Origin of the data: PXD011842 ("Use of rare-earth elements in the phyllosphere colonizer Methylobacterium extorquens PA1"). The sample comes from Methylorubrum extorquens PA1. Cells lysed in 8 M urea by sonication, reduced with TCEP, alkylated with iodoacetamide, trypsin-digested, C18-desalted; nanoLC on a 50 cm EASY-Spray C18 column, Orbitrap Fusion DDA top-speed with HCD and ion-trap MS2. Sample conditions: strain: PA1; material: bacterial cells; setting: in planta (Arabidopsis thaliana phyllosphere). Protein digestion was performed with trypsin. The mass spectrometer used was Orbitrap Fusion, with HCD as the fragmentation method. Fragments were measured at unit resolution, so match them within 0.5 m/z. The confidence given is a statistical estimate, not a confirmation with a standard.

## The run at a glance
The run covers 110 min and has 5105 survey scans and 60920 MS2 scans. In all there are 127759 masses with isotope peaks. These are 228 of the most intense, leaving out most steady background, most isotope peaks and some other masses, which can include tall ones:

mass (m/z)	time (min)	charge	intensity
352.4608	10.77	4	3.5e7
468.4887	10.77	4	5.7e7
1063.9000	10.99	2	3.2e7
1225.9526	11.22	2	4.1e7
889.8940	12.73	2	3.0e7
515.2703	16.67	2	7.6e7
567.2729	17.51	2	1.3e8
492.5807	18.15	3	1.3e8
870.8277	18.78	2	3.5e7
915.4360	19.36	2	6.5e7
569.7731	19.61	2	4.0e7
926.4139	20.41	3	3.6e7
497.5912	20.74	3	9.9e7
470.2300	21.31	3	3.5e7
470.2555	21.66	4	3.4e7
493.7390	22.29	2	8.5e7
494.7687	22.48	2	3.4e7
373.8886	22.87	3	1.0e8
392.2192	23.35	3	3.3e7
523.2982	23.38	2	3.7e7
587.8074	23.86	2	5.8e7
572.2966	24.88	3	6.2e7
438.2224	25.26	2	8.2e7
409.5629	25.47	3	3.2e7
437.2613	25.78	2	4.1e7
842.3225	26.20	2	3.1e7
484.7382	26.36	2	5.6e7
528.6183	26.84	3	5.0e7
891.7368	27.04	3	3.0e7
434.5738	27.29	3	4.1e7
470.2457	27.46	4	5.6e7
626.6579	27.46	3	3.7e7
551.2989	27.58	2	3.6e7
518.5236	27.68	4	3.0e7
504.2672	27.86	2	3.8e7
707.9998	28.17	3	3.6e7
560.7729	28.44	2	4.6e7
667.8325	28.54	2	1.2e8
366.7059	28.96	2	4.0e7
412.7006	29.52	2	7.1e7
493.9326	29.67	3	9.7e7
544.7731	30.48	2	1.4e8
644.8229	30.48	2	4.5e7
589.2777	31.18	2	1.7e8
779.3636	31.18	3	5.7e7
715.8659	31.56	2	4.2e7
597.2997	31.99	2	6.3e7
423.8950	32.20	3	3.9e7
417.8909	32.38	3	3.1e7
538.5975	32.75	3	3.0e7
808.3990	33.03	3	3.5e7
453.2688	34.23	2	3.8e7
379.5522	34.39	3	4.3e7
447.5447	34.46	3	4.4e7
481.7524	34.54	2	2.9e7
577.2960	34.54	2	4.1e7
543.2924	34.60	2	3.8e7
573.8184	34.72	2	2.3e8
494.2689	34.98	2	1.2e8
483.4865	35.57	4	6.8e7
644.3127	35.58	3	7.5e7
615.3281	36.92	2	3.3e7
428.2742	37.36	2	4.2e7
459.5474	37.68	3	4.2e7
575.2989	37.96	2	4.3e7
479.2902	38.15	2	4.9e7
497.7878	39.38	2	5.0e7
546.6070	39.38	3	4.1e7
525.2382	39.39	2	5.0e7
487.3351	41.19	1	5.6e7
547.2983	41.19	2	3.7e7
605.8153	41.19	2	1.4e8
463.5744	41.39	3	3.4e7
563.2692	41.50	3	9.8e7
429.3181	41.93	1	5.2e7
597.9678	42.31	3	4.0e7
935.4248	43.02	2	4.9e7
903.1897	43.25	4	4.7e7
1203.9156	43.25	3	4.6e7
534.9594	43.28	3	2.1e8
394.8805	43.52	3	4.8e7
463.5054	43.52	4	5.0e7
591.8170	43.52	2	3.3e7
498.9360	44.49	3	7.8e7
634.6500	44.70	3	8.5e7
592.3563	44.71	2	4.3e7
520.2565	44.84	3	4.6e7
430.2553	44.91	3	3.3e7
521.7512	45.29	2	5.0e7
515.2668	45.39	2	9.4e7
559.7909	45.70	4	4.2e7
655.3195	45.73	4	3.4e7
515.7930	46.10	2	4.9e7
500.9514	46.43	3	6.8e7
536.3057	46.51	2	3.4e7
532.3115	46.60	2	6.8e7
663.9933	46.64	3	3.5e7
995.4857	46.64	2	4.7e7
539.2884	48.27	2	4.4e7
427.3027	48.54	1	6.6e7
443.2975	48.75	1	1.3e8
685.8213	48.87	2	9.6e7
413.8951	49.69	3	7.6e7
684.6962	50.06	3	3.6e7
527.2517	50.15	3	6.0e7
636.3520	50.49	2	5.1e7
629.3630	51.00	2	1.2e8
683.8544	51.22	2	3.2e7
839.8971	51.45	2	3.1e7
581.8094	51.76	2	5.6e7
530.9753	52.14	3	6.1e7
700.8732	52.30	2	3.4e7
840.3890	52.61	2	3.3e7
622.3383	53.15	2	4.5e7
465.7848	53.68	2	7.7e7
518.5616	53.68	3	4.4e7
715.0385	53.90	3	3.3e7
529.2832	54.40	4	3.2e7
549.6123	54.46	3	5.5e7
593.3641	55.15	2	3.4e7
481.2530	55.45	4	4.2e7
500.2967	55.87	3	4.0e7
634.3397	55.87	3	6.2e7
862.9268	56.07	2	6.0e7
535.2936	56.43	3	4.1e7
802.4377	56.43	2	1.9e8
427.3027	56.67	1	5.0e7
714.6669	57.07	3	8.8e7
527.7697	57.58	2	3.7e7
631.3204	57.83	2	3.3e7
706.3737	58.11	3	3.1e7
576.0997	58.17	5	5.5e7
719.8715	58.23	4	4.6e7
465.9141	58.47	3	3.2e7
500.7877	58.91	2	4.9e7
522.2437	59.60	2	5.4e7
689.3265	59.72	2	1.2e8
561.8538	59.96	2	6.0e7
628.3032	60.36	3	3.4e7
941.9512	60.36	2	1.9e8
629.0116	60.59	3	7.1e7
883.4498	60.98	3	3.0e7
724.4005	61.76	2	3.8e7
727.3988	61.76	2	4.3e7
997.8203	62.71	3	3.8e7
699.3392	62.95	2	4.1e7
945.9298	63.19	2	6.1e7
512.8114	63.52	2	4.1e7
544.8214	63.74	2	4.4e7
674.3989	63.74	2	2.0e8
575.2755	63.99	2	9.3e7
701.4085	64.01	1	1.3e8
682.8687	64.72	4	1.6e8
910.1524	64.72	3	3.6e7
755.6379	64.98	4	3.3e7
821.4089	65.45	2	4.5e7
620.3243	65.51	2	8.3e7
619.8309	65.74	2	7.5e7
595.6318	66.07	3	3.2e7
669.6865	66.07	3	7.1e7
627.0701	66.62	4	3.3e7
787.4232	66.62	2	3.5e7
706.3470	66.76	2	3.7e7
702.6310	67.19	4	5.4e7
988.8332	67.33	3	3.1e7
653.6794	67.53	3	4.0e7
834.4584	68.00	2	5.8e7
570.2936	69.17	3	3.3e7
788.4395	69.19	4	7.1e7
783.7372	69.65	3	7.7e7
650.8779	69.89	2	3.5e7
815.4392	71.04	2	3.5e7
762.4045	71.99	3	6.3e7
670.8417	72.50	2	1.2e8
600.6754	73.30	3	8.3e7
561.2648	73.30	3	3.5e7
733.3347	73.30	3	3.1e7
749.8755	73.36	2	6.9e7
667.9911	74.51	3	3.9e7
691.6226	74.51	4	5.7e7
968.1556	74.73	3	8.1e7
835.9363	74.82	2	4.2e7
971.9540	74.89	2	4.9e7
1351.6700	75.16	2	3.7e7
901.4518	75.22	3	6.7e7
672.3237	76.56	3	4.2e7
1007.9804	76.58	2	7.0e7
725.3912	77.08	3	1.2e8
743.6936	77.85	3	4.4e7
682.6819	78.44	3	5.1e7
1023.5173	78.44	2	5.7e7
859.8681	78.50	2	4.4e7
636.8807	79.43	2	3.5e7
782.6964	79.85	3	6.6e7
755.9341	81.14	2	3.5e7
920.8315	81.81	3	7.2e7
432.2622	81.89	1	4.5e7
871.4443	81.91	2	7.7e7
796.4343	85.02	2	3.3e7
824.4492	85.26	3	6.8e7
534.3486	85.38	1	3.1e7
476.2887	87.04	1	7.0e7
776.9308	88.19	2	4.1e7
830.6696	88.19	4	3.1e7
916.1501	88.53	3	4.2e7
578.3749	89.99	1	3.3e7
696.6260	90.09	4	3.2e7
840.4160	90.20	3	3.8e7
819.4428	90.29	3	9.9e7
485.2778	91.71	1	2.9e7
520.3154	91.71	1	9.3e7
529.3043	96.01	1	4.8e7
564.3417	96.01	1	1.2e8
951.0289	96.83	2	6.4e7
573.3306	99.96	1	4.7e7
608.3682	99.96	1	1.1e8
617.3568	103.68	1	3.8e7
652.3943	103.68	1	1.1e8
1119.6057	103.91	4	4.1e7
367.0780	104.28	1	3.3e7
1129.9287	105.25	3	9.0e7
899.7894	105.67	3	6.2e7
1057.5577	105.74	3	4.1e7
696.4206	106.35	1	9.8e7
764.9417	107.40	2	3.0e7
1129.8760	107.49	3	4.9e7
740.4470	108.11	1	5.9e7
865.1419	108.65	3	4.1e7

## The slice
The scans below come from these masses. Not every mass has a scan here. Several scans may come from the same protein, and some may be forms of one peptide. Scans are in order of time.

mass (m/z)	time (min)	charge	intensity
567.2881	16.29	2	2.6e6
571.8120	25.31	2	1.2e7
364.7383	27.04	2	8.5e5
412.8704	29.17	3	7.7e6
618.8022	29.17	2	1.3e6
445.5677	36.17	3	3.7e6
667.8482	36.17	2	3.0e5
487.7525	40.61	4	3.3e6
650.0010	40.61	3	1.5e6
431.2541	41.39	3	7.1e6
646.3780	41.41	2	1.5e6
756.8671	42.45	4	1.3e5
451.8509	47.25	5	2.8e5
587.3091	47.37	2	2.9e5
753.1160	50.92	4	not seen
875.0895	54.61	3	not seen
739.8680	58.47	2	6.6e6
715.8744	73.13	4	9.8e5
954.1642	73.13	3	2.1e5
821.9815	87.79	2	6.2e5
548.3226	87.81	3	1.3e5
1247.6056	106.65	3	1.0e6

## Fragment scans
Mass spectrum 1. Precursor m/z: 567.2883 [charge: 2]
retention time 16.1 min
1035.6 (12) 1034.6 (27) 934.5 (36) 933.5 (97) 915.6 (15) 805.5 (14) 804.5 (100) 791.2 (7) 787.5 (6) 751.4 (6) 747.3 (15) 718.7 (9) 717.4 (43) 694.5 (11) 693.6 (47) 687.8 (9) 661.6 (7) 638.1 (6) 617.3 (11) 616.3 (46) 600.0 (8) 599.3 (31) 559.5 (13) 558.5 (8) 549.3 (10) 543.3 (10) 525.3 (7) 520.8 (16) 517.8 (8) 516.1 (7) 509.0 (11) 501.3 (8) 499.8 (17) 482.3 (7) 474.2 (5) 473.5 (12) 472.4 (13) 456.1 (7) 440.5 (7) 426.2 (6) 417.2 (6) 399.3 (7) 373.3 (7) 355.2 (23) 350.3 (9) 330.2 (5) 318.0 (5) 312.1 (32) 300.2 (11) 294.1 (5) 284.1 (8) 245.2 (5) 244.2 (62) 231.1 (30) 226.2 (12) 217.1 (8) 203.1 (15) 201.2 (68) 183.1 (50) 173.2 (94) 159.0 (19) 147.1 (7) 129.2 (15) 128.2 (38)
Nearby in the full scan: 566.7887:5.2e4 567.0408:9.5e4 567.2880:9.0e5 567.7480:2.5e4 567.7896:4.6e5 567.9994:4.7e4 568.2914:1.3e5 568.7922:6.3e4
Match: VTESTGSVEPK
Est. probability: 99%
Assignments:
| m/z | ion |
|---|---|
| 147.1 | y1 |
| 244.2 | y2 |
| 373.3 | y3 |
| 472.4 | y4 |
| 559.5 | y5 |
| 616.3 | y6 |
| 717.4 | y7 |
| 804.5 | y8 |
| 933.5 | y9 |
| 1034.6 | y10 |
| 517.8 | y10^2 |
| 201.2 | b2 |
| 330.2 | b3 |
| 417.2 | b4 |
| 226.2 | y2-H2O |
| 350.3 | y7-H2O^2 |
| 787.5 | y8-NH3 |
| 915.6 | y9-H2O |
| 509.0 | y10-H2O^2 |
| 183.1 | b2-H2O |
| 399.3 | b4-H2O |
| 173.2 | a2 |
| 558.5 | p-H2O^2 |
| 617.3 | y6 M+1 |
| 805.5 | y8 M+1 |
| 934.5 | y9 M+1 |
| 1035.6 | y10 M+1 |

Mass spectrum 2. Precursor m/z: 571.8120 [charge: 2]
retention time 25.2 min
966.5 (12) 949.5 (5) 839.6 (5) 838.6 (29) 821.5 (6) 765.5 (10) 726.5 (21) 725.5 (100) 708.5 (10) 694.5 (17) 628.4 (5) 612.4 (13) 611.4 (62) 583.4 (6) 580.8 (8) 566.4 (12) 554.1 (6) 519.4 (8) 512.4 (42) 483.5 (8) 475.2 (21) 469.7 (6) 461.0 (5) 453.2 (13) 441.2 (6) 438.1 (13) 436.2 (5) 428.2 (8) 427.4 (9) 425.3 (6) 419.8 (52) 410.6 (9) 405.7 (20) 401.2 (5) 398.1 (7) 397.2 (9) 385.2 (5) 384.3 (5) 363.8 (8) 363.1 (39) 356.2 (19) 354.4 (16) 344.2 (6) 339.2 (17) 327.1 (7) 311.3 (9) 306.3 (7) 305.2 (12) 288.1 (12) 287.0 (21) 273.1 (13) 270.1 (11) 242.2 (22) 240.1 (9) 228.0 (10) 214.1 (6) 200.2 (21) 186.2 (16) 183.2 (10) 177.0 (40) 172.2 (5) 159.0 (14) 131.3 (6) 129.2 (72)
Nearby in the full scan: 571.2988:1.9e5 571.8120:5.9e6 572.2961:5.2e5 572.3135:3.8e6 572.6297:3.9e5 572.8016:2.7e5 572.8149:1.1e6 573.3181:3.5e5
Match: SGKPAAVNLQAS
Est. probability: 99%
Assignments:
| m/z | ion |
|---|---|
| 177.0 | y2 |
| 305.2 | y3 |
| 273.1 | b3 |
| 441.2 | b5 |
| 512.4 | b6 |
| 611.4 | b7 |
| 725.5 | b8 |
| 363.1 | b8^2 |
| 838.6 | b9 |
| 419.8 | b9^2 |
| 966.5 | b10 |
| 159.0 | y2-H2O |
| 401.2 | y4-NH3 |
| 708.5 | b8-NH3 |
| 821.5 | b9-NH3 |
| 949.5 | b10-NH3 |
| 583.4 | a7 |
| 519.4 | b11^2 or y11-H2O^2 |
| 612.4 | b7 M+1 |
| 726.5 | b8 M+1 |
| 839.6 | b9 M+1 |

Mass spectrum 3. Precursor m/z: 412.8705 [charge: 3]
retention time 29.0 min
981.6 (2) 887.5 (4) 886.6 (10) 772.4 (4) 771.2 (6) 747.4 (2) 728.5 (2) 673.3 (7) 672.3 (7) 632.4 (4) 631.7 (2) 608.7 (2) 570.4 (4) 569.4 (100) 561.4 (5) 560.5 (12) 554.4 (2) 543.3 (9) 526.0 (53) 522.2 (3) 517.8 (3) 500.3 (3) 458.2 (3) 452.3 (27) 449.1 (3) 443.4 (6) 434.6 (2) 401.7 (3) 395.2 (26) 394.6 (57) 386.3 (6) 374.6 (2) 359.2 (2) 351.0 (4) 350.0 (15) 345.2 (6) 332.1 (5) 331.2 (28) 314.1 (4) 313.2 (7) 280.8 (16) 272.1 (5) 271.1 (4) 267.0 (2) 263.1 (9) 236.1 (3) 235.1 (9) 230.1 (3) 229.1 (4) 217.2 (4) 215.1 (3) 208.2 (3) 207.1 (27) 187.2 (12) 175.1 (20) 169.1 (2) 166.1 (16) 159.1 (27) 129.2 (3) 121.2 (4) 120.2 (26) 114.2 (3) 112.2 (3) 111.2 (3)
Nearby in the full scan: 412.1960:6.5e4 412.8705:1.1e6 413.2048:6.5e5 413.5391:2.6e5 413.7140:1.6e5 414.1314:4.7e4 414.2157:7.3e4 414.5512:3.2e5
Match: VSFDVENDRR
Est. probability: 99%
Assignments:
| m/z | ion |
|---|---|
| 175.1 | y1 |
| 331.2 | y2 |
| 166.1 | y2^2 |
| 280.8 | y4^2 |
| 394.6 | y6^2 |
| 452.3 | y7^2 |
| 526.0 | y8^2 |
| 569.4 | y9^2 |
| 187.2 | b2 |
| 449.1 | b4 |
| 543.3 | y4-NH3 |
| 159.1 | a2 |
| 560.5 | y4 or y9-H2O^2 |
| 120.2 | immonium F |

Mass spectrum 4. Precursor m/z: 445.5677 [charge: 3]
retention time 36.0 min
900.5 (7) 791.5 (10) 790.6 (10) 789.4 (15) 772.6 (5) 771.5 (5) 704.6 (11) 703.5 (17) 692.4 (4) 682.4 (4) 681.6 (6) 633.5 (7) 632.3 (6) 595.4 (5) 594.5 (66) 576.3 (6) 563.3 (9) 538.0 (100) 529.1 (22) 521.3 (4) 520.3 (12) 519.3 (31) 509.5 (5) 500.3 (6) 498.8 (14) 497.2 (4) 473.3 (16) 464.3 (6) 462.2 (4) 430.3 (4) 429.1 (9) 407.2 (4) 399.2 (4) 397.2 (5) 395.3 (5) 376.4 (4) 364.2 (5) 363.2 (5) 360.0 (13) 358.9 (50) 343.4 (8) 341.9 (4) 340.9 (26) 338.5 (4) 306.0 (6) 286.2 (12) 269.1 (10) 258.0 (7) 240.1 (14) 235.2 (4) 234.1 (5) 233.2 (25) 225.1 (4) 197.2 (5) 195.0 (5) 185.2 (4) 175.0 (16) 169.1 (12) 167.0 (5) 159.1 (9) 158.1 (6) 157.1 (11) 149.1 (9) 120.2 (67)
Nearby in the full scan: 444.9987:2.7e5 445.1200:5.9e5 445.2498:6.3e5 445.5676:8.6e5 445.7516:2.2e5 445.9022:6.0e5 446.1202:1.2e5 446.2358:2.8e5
Match: FIERPEVGTMR
Est. probability: 99%
Assignments:
| m/z | ion |
|---|---|
| 175.0 | y1 |
| 407.2 | y3 |
| 563.3 | y5 |
| 692.4 | y6 |
| 789.4 | y7 |
| 395.3 | y7^2 |
| 473.3 | y8^2 |
| 538.0 | y9^2 |
| 358.9 | y9^3 |
| 594.5 | y10^2 |
| 157.1 | y1-H2O |
| 233.2 | a2 |
| 120.2 | immonium F |
| 790.6 | y7 M+1 |

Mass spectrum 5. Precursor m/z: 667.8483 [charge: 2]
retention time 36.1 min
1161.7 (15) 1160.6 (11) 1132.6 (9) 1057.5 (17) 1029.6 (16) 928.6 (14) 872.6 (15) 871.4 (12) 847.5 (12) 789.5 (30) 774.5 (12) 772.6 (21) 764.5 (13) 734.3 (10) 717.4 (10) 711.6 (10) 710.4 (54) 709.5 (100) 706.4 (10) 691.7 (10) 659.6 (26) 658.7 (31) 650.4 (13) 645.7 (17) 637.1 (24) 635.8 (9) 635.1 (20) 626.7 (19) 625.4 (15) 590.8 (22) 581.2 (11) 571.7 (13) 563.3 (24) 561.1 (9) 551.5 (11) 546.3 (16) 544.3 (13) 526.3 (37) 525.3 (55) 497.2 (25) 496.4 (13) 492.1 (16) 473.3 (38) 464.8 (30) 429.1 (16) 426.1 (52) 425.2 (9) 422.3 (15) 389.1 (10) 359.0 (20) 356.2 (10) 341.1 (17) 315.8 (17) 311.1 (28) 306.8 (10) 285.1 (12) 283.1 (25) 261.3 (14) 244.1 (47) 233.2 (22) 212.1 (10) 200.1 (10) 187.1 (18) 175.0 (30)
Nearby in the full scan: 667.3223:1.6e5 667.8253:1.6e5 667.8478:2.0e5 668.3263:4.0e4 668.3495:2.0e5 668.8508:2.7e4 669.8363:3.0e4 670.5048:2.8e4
Same neutral mass as scan 4, at another charge and at about the same time. Recurring here: that scan's y1, y5, y7 and y8^2.
Match: FIERPEVGTMR
Est. probability: 99%
Assignments:
| m/z | ion |
|---|---|
| 175.0 | y1 |
| 563.3 | y5 |
| 789.5 | y7 |
| 473.3 | y8^2 |
| 261.3 | b2 |
| 546.3 | b4 |
| 772.6 | b6 |
| 871.4 | b7 |
| 928.6 | b8 |
| 1029.6 | b9 |
| 1160.6 | b10 |
| 625.4 | b5-H2O |
| 233.2 | a2 |
| 658.7 | p-H2O^2 |

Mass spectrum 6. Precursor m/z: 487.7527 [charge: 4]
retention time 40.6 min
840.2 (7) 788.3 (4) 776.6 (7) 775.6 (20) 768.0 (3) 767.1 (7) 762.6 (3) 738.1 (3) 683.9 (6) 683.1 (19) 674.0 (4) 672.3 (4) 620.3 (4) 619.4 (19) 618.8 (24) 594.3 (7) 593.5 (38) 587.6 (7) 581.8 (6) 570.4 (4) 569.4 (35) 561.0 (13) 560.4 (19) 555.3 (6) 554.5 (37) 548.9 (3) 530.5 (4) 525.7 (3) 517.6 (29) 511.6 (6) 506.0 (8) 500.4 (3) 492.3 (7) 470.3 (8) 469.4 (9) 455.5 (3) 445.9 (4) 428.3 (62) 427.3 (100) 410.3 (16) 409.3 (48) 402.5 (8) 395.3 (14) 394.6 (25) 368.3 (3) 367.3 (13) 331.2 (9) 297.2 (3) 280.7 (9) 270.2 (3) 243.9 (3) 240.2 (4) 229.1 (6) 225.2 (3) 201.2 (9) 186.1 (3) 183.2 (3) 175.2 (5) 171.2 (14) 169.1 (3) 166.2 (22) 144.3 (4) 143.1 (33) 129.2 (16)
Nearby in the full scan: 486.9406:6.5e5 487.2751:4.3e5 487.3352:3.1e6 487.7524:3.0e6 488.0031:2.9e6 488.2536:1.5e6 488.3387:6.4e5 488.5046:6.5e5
Compared with scan 3, the neutral mass is about 711.39 Da heavier. Recurring here: scan 3's y1, y2, y2^2, y4^2 and y9^2.
Match: GLVEGQKVSFDVENDRR
Est. probability: 99%
Assignments:
| m/z | ion |
|---|---|
| 175.2 | y1 |
| 331.2 | y2 |
| 166.2 | y2^2 |
| 560.4 | y4 |
| 280.7 | y4^2 |
| 788.3 | y6 |
| 569.4 | y9^2 |
| 618.8 | y10^2 |
| 683.1 | y11^2 |
| 775.6 | y13^2 |
| 840.2 | y14^2 |
| 593.5 | y15^3 |
| 171.2 | b2 |
| 270.2 | b3 |
| 672.3 | y5-NH3 |
| 143.1 | a2 |
| 517.6 | y13^3 or y8-NH3^2 |

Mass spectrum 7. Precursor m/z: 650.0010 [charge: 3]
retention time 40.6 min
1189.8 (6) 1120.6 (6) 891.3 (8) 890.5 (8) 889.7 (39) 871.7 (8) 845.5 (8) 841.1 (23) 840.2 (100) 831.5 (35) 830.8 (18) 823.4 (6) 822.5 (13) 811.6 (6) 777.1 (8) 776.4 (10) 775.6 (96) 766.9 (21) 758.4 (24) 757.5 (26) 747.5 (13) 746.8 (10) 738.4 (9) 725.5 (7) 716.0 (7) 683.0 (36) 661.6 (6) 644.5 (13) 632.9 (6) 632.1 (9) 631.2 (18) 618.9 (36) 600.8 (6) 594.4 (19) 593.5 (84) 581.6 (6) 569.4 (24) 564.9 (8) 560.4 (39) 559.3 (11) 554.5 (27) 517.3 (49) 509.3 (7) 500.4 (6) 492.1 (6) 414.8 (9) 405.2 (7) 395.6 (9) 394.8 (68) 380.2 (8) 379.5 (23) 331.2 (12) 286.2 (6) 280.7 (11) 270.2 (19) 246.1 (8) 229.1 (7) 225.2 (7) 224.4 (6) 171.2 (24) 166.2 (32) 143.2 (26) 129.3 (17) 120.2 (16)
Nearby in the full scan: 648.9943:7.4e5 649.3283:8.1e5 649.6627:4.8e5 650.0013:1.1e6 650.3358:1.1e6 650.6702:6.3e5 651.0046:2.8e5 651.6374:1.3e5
Same neutral mass as scan 6, at another charge and at about the same time. Shared peaks include scan 6's y4, y4^2, y9^2, y10^2, y11^2, y13^2, y14^2 and y15^3.
Match: GLVEGQKVSFDVENDRR
Est. probability: 99%
Assignments:
| m/z | ion |
|---|---|
| 331.2 | y2 |
| 166.2 | y2^2 |
| 560.4 | y4 |
| 280.7 | y4^2 |
| 394.8 | y6^2 |
| 569.4 | y9^2 |
| 380.2 | y9^3 |
| 618.9 | y10^2 |
| 683.0 | y11^2 |
| 746.8 | y12^2 |
| 775.6 | y13^2 |
| 840.2 | y14^2 |
| 889.7 | y15^2 |
| 593.5 | y15^3 |
| 171.2 | b2 |
| 270.2 | b3 |
| 811.6 | b8 |
| 1120.6 | y9-NH3 |
| 143.2 | a2 |
| 120.2 | immonium F |

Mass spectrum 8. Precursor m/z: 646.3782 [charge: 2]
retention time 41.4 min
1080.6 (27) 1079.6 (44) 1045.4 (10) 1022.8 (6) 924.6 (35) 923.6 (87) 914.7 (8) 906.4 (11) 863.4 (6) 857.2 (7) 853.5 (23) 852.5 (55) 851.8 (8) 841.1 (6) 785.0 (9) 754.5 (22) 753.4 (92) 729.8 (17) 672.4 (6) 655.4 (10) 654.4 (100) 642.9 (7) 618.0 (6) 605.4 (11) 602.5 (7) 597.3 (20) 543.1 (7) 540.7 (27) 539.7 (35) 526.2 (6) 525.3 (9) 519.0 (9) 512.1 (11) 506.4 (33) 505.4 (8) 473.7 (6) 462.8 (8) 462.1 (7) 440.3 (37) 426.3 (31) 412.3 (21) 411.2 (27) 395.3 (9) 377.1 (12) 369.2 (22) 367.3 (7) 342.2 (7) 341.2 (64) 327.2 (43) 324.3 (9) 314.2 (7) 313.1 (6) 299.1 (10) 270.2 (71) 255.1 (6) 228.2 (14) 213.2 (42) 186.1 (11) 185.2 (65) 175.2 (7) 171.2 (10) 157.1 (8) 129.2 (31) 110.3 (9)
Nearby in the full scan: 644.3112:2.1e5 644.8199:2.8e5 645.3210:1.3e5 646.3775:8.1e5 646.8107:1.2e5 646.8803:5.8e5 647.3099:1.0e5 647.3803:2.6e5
Match: VIGVAVVGADHVR
Est. probability: 99%
Assignments:
| m/z | ion |
|---|---|
| 175.2 | y1 |
| 411.2 | y3 |
| 597.3 | y5 |
| 654.4 | y6 |
| 753.4 | y7 |
| 377.1 | y7^2 |
| 852.5 | y8 |
| 923.6 | y9 |
| 512.1 | y10^2 |
| 1079.6 | y11 |
| 213.2 | b2 |
| 270.2 | b3 |
| 369.2 | b4 |
| 440.3 | b5 |
| 157.1 | y1-H2O |
| 906.4 | y9-NH3 |
| 863.4 | b10-H2O |
| 185.2 | a2 |
| 655.4 | y6 M+1 |
| 754.5 | y7 M+1 |
| 853.5 | y8 M+1 |
| 924.6 | y9 M+1 |
| 1080.6 | y11 M+1 |

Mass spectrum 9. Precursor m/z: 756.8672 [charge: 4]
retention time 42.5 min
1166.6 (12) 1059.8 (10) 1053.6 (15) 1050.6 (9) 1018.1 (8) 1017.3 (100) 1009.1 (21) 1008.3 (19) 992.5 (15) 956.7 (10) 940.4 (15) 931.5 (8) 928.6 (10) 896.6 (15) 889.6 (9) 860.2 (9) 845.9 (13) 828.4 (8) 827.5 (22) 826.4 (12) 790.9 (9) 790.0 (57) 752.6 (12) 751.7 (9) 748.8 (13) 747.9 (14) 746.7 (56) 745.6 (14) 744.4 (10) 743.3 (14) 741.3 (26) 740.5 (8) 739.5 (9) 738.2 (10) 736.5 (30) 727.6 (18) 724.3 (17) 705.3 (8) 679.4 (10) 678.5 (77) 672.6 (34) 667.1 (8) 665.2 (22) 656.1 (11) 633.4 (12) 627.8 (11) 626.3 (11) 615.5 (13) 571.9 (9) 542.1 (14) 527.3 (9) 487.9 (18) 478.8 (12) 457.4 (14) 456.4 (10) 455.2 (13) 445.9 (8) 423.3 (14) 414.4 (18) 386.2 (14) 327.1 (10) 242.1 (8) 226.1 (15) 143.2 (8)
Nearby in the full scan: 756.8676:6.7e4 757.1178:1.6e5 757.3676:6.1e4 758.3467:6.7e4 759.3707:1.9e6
Match: AADKASAETM(ox)PGSNVSPEVLGAVQNQHSGR
Est. probability: 99%
Assignments:
| m/z | ion |
|---|---|
| 826.4 | y7 |
| 1053.6 | y10 |
| 1166.6 | y11 |
| 633.4 | y12^2 |
| 746.7 | y14^2 |
| 790.0 | y15^2 |
| 896.6 | y17^2 |
| 940.4 | y18^2 |
| 1017.3 | y20^2 |
| 678.5 | y20^3 |
| 143.2 | b2 |
| 386.2 | b4 |
| 457.4 | b5 |
| 615.5 | b7 |
| 423.3 | b9^2 |
| 992.5 | b10 |
| 724.3 | b15^2 |
| 1050.6 | b22^2 |
| 672.6 | y20-H2O^3 |
| 827.5 | b9-H2O |
| 752.6 | p-H2O^4 |
| 828.4 | b9-H2O M+1 |

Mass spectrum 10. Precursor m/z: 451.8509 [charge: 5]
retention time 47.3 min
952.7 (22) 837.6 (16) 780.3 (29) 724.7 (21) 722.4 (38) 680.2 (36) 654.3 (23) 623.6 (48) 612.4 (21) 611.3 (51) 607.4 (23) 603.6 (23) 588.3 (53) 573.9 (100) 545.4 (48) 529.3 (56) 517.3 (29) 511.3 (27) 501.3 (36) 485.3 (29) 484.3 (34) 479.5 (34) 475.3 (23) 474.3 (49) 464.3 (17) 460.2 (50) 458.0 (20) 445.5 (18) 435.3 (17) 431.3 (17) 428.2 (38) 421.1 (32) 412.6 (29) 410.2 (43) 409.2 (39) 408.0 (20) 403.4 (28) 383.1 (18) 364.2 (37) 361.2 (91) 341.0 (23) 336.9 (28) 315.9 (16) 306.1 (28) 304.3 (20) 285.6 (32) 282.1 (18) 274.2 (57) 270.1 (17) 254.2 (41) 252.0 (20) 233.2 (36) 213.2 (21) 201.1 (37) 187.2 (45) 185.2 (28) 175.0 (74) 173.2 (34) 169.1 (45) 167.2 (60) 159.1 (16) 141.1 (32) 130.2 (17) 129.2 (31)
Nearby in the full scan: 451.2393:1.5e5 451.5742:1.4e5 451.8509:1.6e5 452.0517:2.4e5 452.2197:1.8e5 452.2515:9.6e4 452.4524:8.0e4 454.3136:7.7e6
Match: RPSSTPATVLVGHDLIHAEVR
Est. probability: 99%
Assignments:
| m/z | ion |
|---|---|
| 175.0 | y1 |
| 274.2 | y2 |
| 403.4 | y3 |
| 474.3 | y4 |
| 611.3 | y5 |
| 837.6 | y7 |
| 545.4 | y9^2 |
| 573.9 | y10^2 |
| 383.1 | y10^3 |
| 623.6 | y11^2 |
| 680.2 | y12^2 |
| 254.2 | b2 |
| 428.2 | b4 |
| 529.3 | b5 |
| 129.2 | a1 |
| 511.3 | b5-H2O or b15^3 |
| 780.3 | b8-H2O or y14^2 |
| 612.4 | y5 M+1 |

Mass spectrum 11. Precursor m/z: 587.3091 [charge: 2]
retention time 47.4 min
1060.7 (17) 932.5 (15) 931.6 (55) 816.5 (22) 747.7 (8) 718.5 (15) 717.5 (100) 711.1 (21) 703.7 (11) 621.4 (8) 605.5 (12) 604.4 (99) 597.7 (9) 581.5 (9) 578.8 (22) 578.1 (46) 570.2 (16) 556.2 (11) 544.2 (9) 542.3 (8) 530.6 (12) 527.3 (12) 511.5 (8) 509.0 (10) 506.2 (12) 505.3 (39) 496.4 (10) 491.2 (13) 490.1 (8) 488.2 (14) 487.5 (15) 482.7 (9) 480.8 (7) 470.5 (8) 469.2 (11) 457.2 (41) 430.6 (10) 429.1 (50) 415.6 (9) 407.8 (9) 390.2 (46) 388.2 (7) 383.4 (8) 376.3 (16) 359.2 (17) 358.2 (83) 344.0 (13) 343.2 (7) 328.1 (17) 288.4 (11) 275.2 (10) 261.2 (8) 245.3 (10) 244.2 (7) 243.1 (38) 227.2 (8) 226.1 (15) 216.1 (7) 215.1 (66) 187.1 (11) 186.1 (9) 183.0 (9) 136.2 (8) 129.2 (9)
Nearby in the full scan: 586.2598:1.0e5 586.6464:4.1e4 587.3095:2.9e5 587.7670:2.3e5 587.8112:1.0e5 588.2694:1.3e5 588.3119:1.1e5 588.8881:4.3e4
Match: IEDVLVDGTGR
Est. probability: 99%
Assignments:
| m/z | ion |
|---|---|
| 390.2 | y4 |
| 505.3 | y5 |
| 604.4 | y6 |
| 717.5 | y7 |
| 816.5 | y8 |
| 931.6 | y9 |
| 1060.7 | y10 |
| 243.1 | b2 |
| 358.2 | b3 |
| 457.2 | b4 |
| 570.2 | b5 |
| 488.2 | y5-NH3 |
| 215.1 | a2 |
| 542.3 | a5 |
| 578.1 | p-H2O^2 |
| 359.2 | b3 M+1 |
| 506.2 | y5 M+1 |
| 605.5 | y6 M+1 |
| 718.5 | y7 M+1 |
| 932.5 | y9 M+1 |

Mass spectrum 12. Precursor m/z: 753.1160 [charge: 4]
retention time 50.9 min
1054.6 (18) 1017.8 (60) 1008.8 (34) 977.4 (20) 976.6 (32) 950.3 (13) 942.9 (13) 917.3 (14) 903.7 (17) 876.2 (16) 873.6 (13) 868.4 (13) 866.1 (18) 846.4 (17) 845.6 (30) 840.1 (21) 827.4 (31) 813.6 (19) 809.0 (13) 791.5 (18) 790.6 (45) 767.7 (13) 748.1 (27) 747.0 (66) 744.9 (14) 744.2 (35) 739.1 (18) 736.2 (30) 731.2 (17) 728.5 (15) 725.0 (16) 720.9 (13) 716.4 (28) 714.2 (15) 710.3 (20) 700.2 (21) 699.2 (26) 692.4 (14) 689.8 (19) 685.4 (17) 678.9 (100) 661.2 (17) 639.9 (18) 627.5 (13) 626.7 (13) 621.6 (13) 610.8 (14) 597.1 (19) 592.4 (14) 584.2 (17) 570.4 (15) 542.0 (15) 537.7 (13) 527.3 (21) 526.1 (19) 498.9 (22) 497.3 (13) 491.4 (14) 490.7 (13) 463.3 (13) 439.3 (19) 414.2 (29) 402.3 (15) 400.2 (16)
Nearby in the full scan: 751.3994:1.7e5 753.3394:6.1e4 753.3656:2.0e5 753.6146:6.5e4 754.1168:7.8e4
Compared with scan 9, this peptide measures about 15.00 Da lighter. Shared peaks include scan 9's y14^2, y20^2 and y20^3.
Match: AADKASAETMPGSNVSPEVLGAVQN(deam)QHSGR
Est. probability: 60%
Other possibilities: AADKASAETMPGSNVSPEVLGAVQNQ(deam)HSGR - 20%; something unlisted - 20%
The peaks do not settle the modification site.
Assignments (best match):
| m/z | ion |
|---|---|
| 584.2 | y5 |
| 699.2 | y6 |
| 827.4 | y7 |
| 1054.6 | y10 |
| 747.0 | y14^2 |
| 790.6 | y15^2 |
| 840.1 | y16^2 |
| 1017.8 | y20^2 |
| 678.9 | y20^3 |
| 744.2 | b8 |
| 845.6 | b9 |
| 976.6 | b10 |
| 439.3 | b5-H2O or y4-NH3 |
| 846.4 | b9 M+1 |

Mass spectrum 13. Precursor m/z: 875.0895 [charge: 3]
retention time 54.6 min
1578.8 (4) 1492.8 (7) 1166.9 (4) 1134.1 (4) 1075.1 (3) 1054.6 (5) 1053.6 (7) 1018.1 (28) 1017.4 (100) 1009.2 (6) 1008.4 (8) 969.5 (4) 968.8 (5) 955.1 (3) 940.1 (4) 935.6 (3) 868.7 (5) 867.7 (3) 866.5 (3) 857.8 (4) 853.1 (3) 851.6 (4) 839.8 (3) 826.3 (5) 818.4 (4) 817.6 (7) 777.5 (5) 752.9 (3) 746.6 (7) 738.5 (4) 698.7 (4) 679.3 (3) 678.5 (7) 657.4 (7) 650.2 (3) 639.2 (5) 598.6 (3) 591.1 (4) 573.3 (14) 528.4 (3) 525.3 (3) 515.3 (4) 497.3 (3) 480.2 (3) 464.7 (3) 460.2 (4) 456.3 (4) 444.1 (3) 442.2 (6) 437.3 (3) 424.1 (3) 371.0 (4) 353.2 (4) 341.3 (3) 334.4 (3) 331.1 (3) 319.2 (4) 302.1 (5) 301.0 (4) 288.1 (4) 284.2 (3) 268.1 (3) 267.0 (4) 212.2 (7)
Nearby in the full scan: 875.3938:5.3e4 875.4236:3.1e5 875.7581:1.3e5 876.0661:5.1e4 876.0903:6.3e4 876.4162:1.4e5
Compared with scan 9, this peptide measures about 401.19 Da lighter. Recurring here: scan 9's y7, y10, y14^2, y18^2 and y20^2.
Match: ASAETMPGSNVSPEVLGAVQNQHSGR
Est. probability: 99%
Assignments:
| m/z | ion |
|---|---|
| 319.2 | y3 |
| 456.3 | y4 |
| 826.3 | y7 |
| 1053.6 | y10 |
| 746.6 | y14^2 |
| 1578.8 | y15 |
| 839.8 | y16^2 |
| 940.1 | y18^2 |
| 968.8 | y19^2 |
| 1017.4 | y20^2 |
| 460.2 | b5 |
| 212.2 | b3-H2O |
| 341.3 | b4-H2O |
| 442.2 | b5-H2O |
| 573.3 | b6-H2O |
| 1054.6 | y10 M+1 |

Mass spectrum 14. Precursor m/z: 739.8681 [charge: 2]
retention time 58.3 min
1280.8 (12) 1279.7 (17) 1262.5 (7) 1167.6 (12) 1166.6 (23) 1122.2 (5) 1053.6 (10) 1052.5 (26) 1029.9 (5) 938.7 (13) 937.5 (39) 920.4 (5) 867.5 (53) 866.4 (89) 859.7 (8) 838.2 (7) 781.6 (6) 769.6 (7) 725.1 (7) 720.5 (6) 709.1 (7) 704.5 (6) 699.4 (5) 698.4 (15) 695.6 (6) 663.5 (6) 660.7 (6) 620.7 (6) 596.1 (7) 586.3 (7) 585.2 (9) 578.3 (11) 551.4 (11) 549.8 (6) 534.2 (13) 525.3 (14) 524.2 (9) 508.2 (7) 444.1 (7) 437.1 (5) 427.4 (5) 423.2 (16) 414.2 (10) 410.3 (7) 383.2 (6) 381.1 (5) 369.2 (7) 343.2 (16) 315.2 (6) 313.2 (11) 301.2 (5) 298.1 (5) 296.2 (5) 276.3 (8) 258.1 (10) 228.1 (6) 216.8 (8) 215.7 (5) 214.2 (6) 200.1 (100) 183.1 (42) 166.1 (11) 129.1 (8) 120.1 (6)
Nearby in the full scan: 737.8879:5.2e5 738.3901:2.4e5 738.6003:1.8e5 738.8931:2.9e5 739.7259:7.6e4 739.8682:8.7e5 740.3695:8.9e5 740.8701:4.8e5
Match: AQLNDAPAFQFEK
Est. probability: 99%
Assignments:
| m/z | ion |
|---|---|
| 276.3 | y2 |
| 423.2 | y3 |
| 551.4 | y4 |
| 698.4 | y5 |
| 866.4 | y7 |
| 937.5 | y8 |
| 1052.5 | y9 |
| 1166.6 | y10 |
| 1279.7 | y11 |
| 704.5 | y12^2 |
| 200.1 | b2 |
| 313.2 | b3 |
| 427.4 | b4 |
| 129.1 | y1-H2O |
| 258.1 | y2-H2O |
| 534.2 | y4-NH3 |
| 920.4 | y8-NH3 |
| 183.1 | b2-NH3 |
| 296.2 | b3-NH3 |
| 410.3 | b4-NH3 |
| 524.2 | b5-H2O |
| 525.3 | b5-NH3 |
| 120.1 | immonium F |
| 699.4 | y5 M+1 |
| 867.5 | y7 M+1 |
| 938.7 | y8 M+1 |
| 1053.6 | y9 M+1 |
| 1167.6 | y10 M+1 |
| 1280.8 | y11 M+1 |

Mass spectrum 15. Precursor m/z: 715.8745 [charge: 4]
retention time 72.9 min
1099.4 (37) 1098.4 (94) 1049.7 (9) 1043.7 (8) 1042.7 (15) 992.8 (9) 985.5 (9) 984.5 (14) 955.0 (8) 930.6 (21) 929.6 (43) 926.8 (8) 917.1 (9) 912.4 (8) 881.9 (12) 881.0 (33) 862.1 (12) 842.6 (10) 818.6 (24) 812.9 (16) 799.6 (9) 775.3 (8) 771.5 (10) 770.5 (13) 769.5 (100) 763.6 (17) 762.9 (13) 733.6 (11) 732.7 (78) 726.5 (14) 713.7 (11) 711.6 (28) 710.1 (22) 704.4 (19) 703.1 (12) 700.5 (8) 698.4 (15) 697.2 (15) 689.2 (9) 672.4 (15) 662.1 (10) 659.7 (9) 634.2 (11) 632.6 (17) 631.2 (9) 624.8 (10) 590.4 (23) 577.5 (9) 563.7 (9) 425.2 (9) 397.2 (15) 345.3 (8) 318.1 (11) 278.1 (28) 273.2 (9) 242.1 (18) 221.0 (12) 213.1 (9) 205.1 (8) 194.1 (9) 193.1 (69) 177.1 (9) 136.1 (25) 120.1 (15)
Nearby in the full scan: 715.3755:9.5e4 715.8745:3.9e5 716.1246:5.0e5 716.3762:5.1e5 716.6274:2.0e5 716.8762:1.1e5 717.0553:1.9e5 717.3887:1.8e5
Match: GYGFIQPDTGGKDVFVHISAVQQAGLR
Est. probability: 99%
Assignments:
| m/z | ion |
|---|---|
| 345.3 | y3 |
| 672.4 | y6 |
| 771.5 | y7 |
| 842.6 | y8 |
| 929.6 | y9 |
| 1042.7 | y10 |
| 713.7 | y13^2 |
| 762.9 | y14^2 |
| 1049.7 | y20^2 |
| 1098.4 | y21^2 |
| 732.7 | y21^3 |
| 775.3 | y22^3 |
| 862.1 | y24^3 |
| 881.0 | y25^3 |
| 278.1 | b3 |
| 425.2 | b4 |
| 193.1 | a2 |
| 397.2 | a4 |
| 590.4 | y11^2 or y16^3 |
| 711.6 | p-H2O^4 |
| 120.1 | immonium F |
| 136.1 | immonium Y |
| 930.6 | y9 M+1 |
| 1043.7 | y10 M+1 |

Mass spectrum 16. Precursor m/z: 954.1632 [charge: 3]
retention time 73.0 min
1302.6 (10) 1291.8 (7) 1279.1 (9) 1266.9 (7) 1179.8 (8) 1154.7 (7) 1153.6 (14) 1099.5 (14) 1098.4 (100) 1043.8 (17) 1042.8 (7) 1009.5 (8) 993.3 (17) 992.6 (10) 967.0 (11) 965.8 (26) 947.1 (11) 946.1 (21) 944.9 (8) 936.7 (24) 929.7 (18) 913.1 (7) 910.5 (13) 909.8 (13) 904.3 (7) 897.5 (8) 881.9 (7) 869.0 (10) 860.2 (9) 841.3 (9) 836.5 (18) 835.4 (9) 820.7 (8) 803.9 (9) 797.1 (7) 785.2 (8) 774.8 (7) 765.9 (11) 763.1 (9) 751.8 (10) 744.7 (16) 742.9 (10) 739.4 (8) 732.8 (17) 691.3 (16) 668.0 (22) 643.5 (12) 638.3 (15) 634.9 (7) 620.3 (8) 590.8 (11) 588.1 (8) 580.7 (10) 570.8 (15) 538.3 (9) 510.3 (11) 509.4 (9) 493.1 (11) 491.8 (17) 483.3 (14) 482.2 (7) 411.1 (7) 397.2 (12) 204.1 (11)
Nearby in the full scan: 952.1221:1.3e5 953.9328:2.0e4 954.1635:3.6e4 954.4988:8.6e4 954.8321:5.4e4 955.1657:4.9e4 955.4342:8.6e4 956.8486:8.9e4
Same neutral mass as scan 15, at another charge and at about the same time. Shared peaks include that scan's y10, y14^2, y21^2 and y21^3.
Match: GYGFIQPDTGGKDVFVHISAVQQAGLR
Est. probability: 90%
Assignments:
| m/z | ion |
|---|---|
| 1042.8 | y10 |
| 1179.8 | y11 |
| 763.1 | y14^2 |
| 820.7 | y15^2 |
| 913.1 | y17^2 |
| 1098.4 | y21^2 |
| 732.8 | y21^3 |
| 538.3 | b5 |
| 841.3 | b16^2 |
| 909.8 | b17^2 |
| 904.3 | y17-H2O^2 |
| 397.2 | a4 |
| 638.3 | a6 |

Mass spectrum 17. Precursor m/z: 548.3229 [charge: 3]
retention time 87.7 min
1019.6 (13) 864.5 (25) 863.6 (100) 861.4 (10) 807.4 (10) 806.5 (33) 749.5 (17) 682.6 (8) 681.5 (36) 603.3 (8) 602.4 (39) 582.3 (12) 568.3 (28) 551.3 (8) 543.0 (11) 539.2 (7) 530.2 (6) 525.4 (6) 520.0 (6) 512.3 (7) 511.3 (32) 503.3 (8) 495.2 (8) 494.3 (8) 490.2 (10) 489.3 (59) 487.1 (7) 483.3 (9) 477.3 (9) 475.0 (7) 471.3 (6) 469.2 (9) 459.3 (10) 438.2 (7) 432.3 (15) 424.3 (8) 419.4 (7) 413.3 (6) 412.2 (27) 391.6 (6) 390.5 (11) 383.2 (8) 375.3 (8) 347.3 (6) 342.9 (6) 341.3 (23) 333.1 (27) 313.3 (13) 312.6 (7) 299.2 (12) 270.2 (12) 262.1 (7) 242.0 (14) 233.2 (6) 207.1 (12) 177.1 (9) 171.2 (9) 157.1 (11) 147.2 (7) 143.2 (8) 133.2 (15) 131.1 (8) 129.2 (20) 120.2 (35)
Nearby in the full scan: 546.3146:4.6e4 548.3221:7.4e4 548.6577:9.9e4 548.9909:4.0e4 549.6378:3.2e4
Match: IQAVVIGVGGFLGVGEK
Est. probability: 99%
Assignments:
| m/z | ion |
|---|---|
| 147.2 | y1 |
| 333.1 | y3 |
| 489.3 | y5 |
| 602.4 | y6 |
| 749.5 | y7 |
| 375.3 | y7^2 |
| 806.5 | y8 |
| 863.6 | y9 |
| 1019.6 | y11 |
| 242.0 | b2 |
| 313.3 | b3 |
| 412.2 | b4 |
| 511.3 | b5 |
| 681.5 | b7 |
| 419.4 | b9^2 |
| 129.2 | y1-H2O |
| 471.3 | y5-H2O |
| 494.3 | b5-NH3 |
| 483.3 | a5 |
| 432.3 | y4 or y9^2 |
| 120.2 | immonium F |
| 413.3 | b4 M+1 |
| 490.2 | y5 M+1 |
| 603.3 | y6 M+1 |
| 682.6 | b7 M+1 |
| 807.4 | y8 M+1 |
| 864.5 | y9 M+1 |

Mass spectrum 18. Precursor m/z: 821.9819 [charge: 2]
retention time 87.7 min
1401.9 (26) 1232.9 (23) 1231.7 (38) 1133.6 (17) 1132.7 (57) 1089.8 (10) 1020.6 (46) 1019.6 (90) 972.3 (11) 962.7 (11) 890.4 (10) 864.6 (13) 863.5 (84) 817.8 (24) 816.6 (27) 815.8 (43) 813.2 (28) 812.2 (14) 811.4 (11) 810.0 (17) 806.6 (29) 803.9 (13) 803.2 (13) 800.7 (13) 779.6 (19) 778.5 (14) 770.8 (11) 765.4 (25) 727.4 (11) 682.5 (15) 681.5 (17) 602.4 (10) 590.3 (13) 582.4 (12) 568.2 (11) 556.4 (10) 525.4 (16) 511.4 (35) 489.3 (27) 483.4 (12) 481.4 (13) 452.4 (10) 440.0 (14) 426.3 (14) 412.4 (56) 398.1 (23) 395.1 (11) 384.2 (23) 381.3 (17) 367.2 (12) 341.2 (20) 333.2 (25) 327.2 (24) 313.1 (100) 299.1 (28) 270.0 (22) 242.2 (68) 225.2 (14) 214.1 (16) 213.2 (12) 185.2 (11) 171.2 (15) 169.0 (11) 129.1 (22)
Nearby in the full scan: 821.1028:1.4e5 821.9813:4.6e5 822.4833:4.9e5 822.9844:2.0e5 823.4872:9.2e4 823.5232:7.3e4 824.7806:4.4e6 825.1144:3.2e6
Same neutral mass as scan 17, at another charge and at about the same time. Shared peaks include scan 17's b5, b7, y3, y5, y6, y8, y9 and y11.
Match: IQAVVIGVGGFLGVGEK
Est. probability: 99%
Assignments:
| m/z | ion |
|---|---|
| 333.2 | y3 |
| 489.3 | y5 |
| 602.4 | y6 |
| 806.6 | y8 |
| 863.5 | y9 |
| 962.7 | y10 |
| 1019.6 | y11 |
| 1132.7 | y12 |
| 1231.7 | y13 |
| 1401.9 | y15 |
| 242.2 | b2 |
| 313.1 | b3 |
| 412.4 | b4 |
| 511.4 | b5 |
| 681.5 | b7 |
| 129.1 | y1-H2O |
| 225.2 | b2-NH3 |
| 483.4 | a5 |
| 813.2 | p-H2O^2 |
| 864.6 | y9 M+1 |
| 1020.6 | y11 M+1 |
| 1133.6 | y12 M+1 |

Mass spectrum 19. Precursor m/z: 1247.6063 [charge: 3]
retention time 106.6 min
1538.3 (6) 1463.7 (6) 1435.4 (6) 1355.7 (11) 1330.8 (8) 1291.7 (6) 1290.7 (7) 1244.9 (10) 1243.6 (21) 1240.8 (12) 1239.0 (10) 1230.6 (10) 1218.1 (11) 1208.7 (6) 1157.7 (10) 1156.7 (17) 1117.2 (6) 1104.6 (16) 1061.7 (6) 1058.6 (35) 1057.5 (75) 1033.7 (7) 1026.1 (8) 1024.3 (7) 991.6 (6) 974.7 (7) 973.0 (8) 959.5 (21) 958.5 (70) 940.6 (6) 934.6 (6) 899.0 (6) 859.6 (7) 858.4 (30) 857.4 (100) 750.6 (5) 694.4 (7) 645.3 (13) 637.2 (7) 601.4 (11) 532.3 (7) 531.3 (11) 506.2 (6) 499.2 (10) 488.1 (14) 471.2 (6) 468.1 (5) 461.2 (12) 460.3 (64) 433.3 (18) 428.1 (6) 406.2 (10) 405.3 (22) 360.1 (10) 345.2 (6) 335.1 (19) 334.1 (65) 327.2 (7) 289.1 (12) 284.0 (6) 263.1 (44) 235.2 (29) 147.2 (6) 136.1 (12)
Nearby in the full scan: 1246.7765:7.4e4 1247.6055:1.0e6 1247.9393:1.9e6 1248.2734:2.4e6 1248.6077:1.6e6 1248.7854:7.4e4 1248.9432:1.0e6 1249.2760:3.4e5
Match: YVAVPFDQLAWNFEDVSLTGGTSSVVTPDNAPSEK
Est. probability: 90%
Assignments:
| m/z | ion |
|---|---|
| 147.2 | y1 |
| 460.3 | y4 |
| 531.3 | y5 |
| 645.3 | y6 |
| 857.4 | y8 |
| 958.5 | y9 |
| 1057.5 | y10 |
| 1156.7 | y11 |
| 1243.6 | y12 |
| 263.1 | b2 |
| 334.1 | b3 |
| 433.3 | b4 |
| 1033.7 | b9 |
| 1104.6 | b10 |
| 1290.7 | b11 |
| 991.6 | b17^2 |
| 345.2 | y3-H2O |
| 940.6 | y9-H2O |
| 1240.8 | b23-H2O^2 |
| 235.2 | a2 |
| 405.3 | a4 |
| 136.1 | immonium Y |
| 461.2 | y4 M+1 |
| 858.4 | y8 M+1 |
| 959.5 | y9 M+1 |
| 1058.6 | y10 M+1 |
| 1157.7 | y11 M+1 |
| 1291.7 | b11 M+1 |

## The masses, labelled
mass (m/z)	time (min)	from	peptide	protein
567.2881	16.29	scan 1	VTESTGSVEPK	Photosystem reaction center subunit H (A0A1S1P0L6)
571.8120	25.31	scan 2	SGKPAAVNLQAS	Cold-shock DNA-binding domain protein (B7L2P7)
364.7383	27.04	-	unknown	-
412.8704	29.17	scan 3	VSFDVENDRR	Cold-shock DNA-binding domain protein (B7L2P7)
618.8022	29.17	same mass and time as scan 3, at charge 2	VSFDVENDRR	Cold-shock DNA-binding domain protein (B7L2P7)
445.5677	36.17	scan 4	FIERPEVGTMR	Photosystem reaction center subunit H (A0A1S1P0L6)
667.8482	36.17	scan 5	FIERPEVGTMR	Photosystem reaction center subunit H (A0A1S1P0L6)
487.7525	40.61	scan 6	GLVEGQKVSFDVENDRR	Cold-shock DNA-binding domain protein (B7L2P7)
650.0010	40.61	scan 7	GLVEGQKVSFDVENDRR	Cold-shock DNA-binding domain protein (B7L2P7)
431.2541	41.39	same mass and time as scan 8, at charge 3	VIGVAVVGADHVR	Photosystem reaction center subunit H (A0A1S1P0L6)
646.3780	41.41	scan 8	VIGVAVVGADHVR	Photosystem reaction center subunit H (A0A1S1P0L6)
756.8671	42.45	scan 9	AADKASAETM(ox)PGSNVSPEVLGAVQNQHSGR	Photosystem reaction center subunit H (A0A1S1P0L6)
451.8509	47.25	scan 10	RPSSTPATVLVGHDLIHAEVR	Photosystem reaction center subunit H (A0A1S1P0L6)
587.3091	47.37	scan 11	IEDVLVDGTGR	Photosystem reaction center subunit H (A0A1S1P0L6)
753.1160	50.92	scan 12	AADKASAETMPGSNVSPEVLGAVQN(deam)QHSGR (uncertain)	Photosystem reaction center subunit H (A0A1S1P0L6), if the peptide is right
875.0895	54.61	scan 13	ASAETMPGSNVSPEVLGAVQNQHSGR	Photosystem reaction center subunit H (A0A1S1P0L6)
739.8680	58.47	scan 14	AQLNDAPAFQFEK	Photosystem reaction center subunit H (A0A1S1P0L6)
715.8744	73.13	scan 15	GYGFIQPDTGGKDVFVHISAVQQAGLR	Cold-shock DNA-binding domain protein (B7L2P7)
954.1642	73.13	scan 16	GYGFIQPDTGGKDVFVHISAVQQAGLR	Cold-shock DNA-binding domain protein (B7L2P7)
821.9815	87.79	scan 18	IQAVVIGVGGFLGVGEK	Photosystem reaction center subunit H (A0A1S1P0L6)
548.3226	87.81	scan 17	IQAVVIGVGGFLGVGEK	Photosystem reaction center subunit H (A0A1S1P0L6)
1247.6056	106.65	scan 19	YVAVPFDQLAWNFEDVSLTGGTSSVVTPDNAPSEK	Photosystem reaction center subunit H (A0A1S1P0L6)

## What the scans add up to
- Scans 1, 4, 5, 8, 9, 10, 11, 13, 14, 17, 18 and 19: 10 peptides of Photosystem reaction center subunit H (BK022_23805, A0A1S1P0L6, Methylorubrum extorquens). These scans cover residues 41-51, 55-67, 71-195 and 199-211 of its 214 residues. Scan 12 may belong here too.
- Scans 2, 3, 6, 7, 15 and 16: 4 peptides of Cold-shock DNA-binding domain protein (Mchl_4315, B7L2P7, Methylorubrum extorquens). These scans cover residues 14-69 of its 69 residues.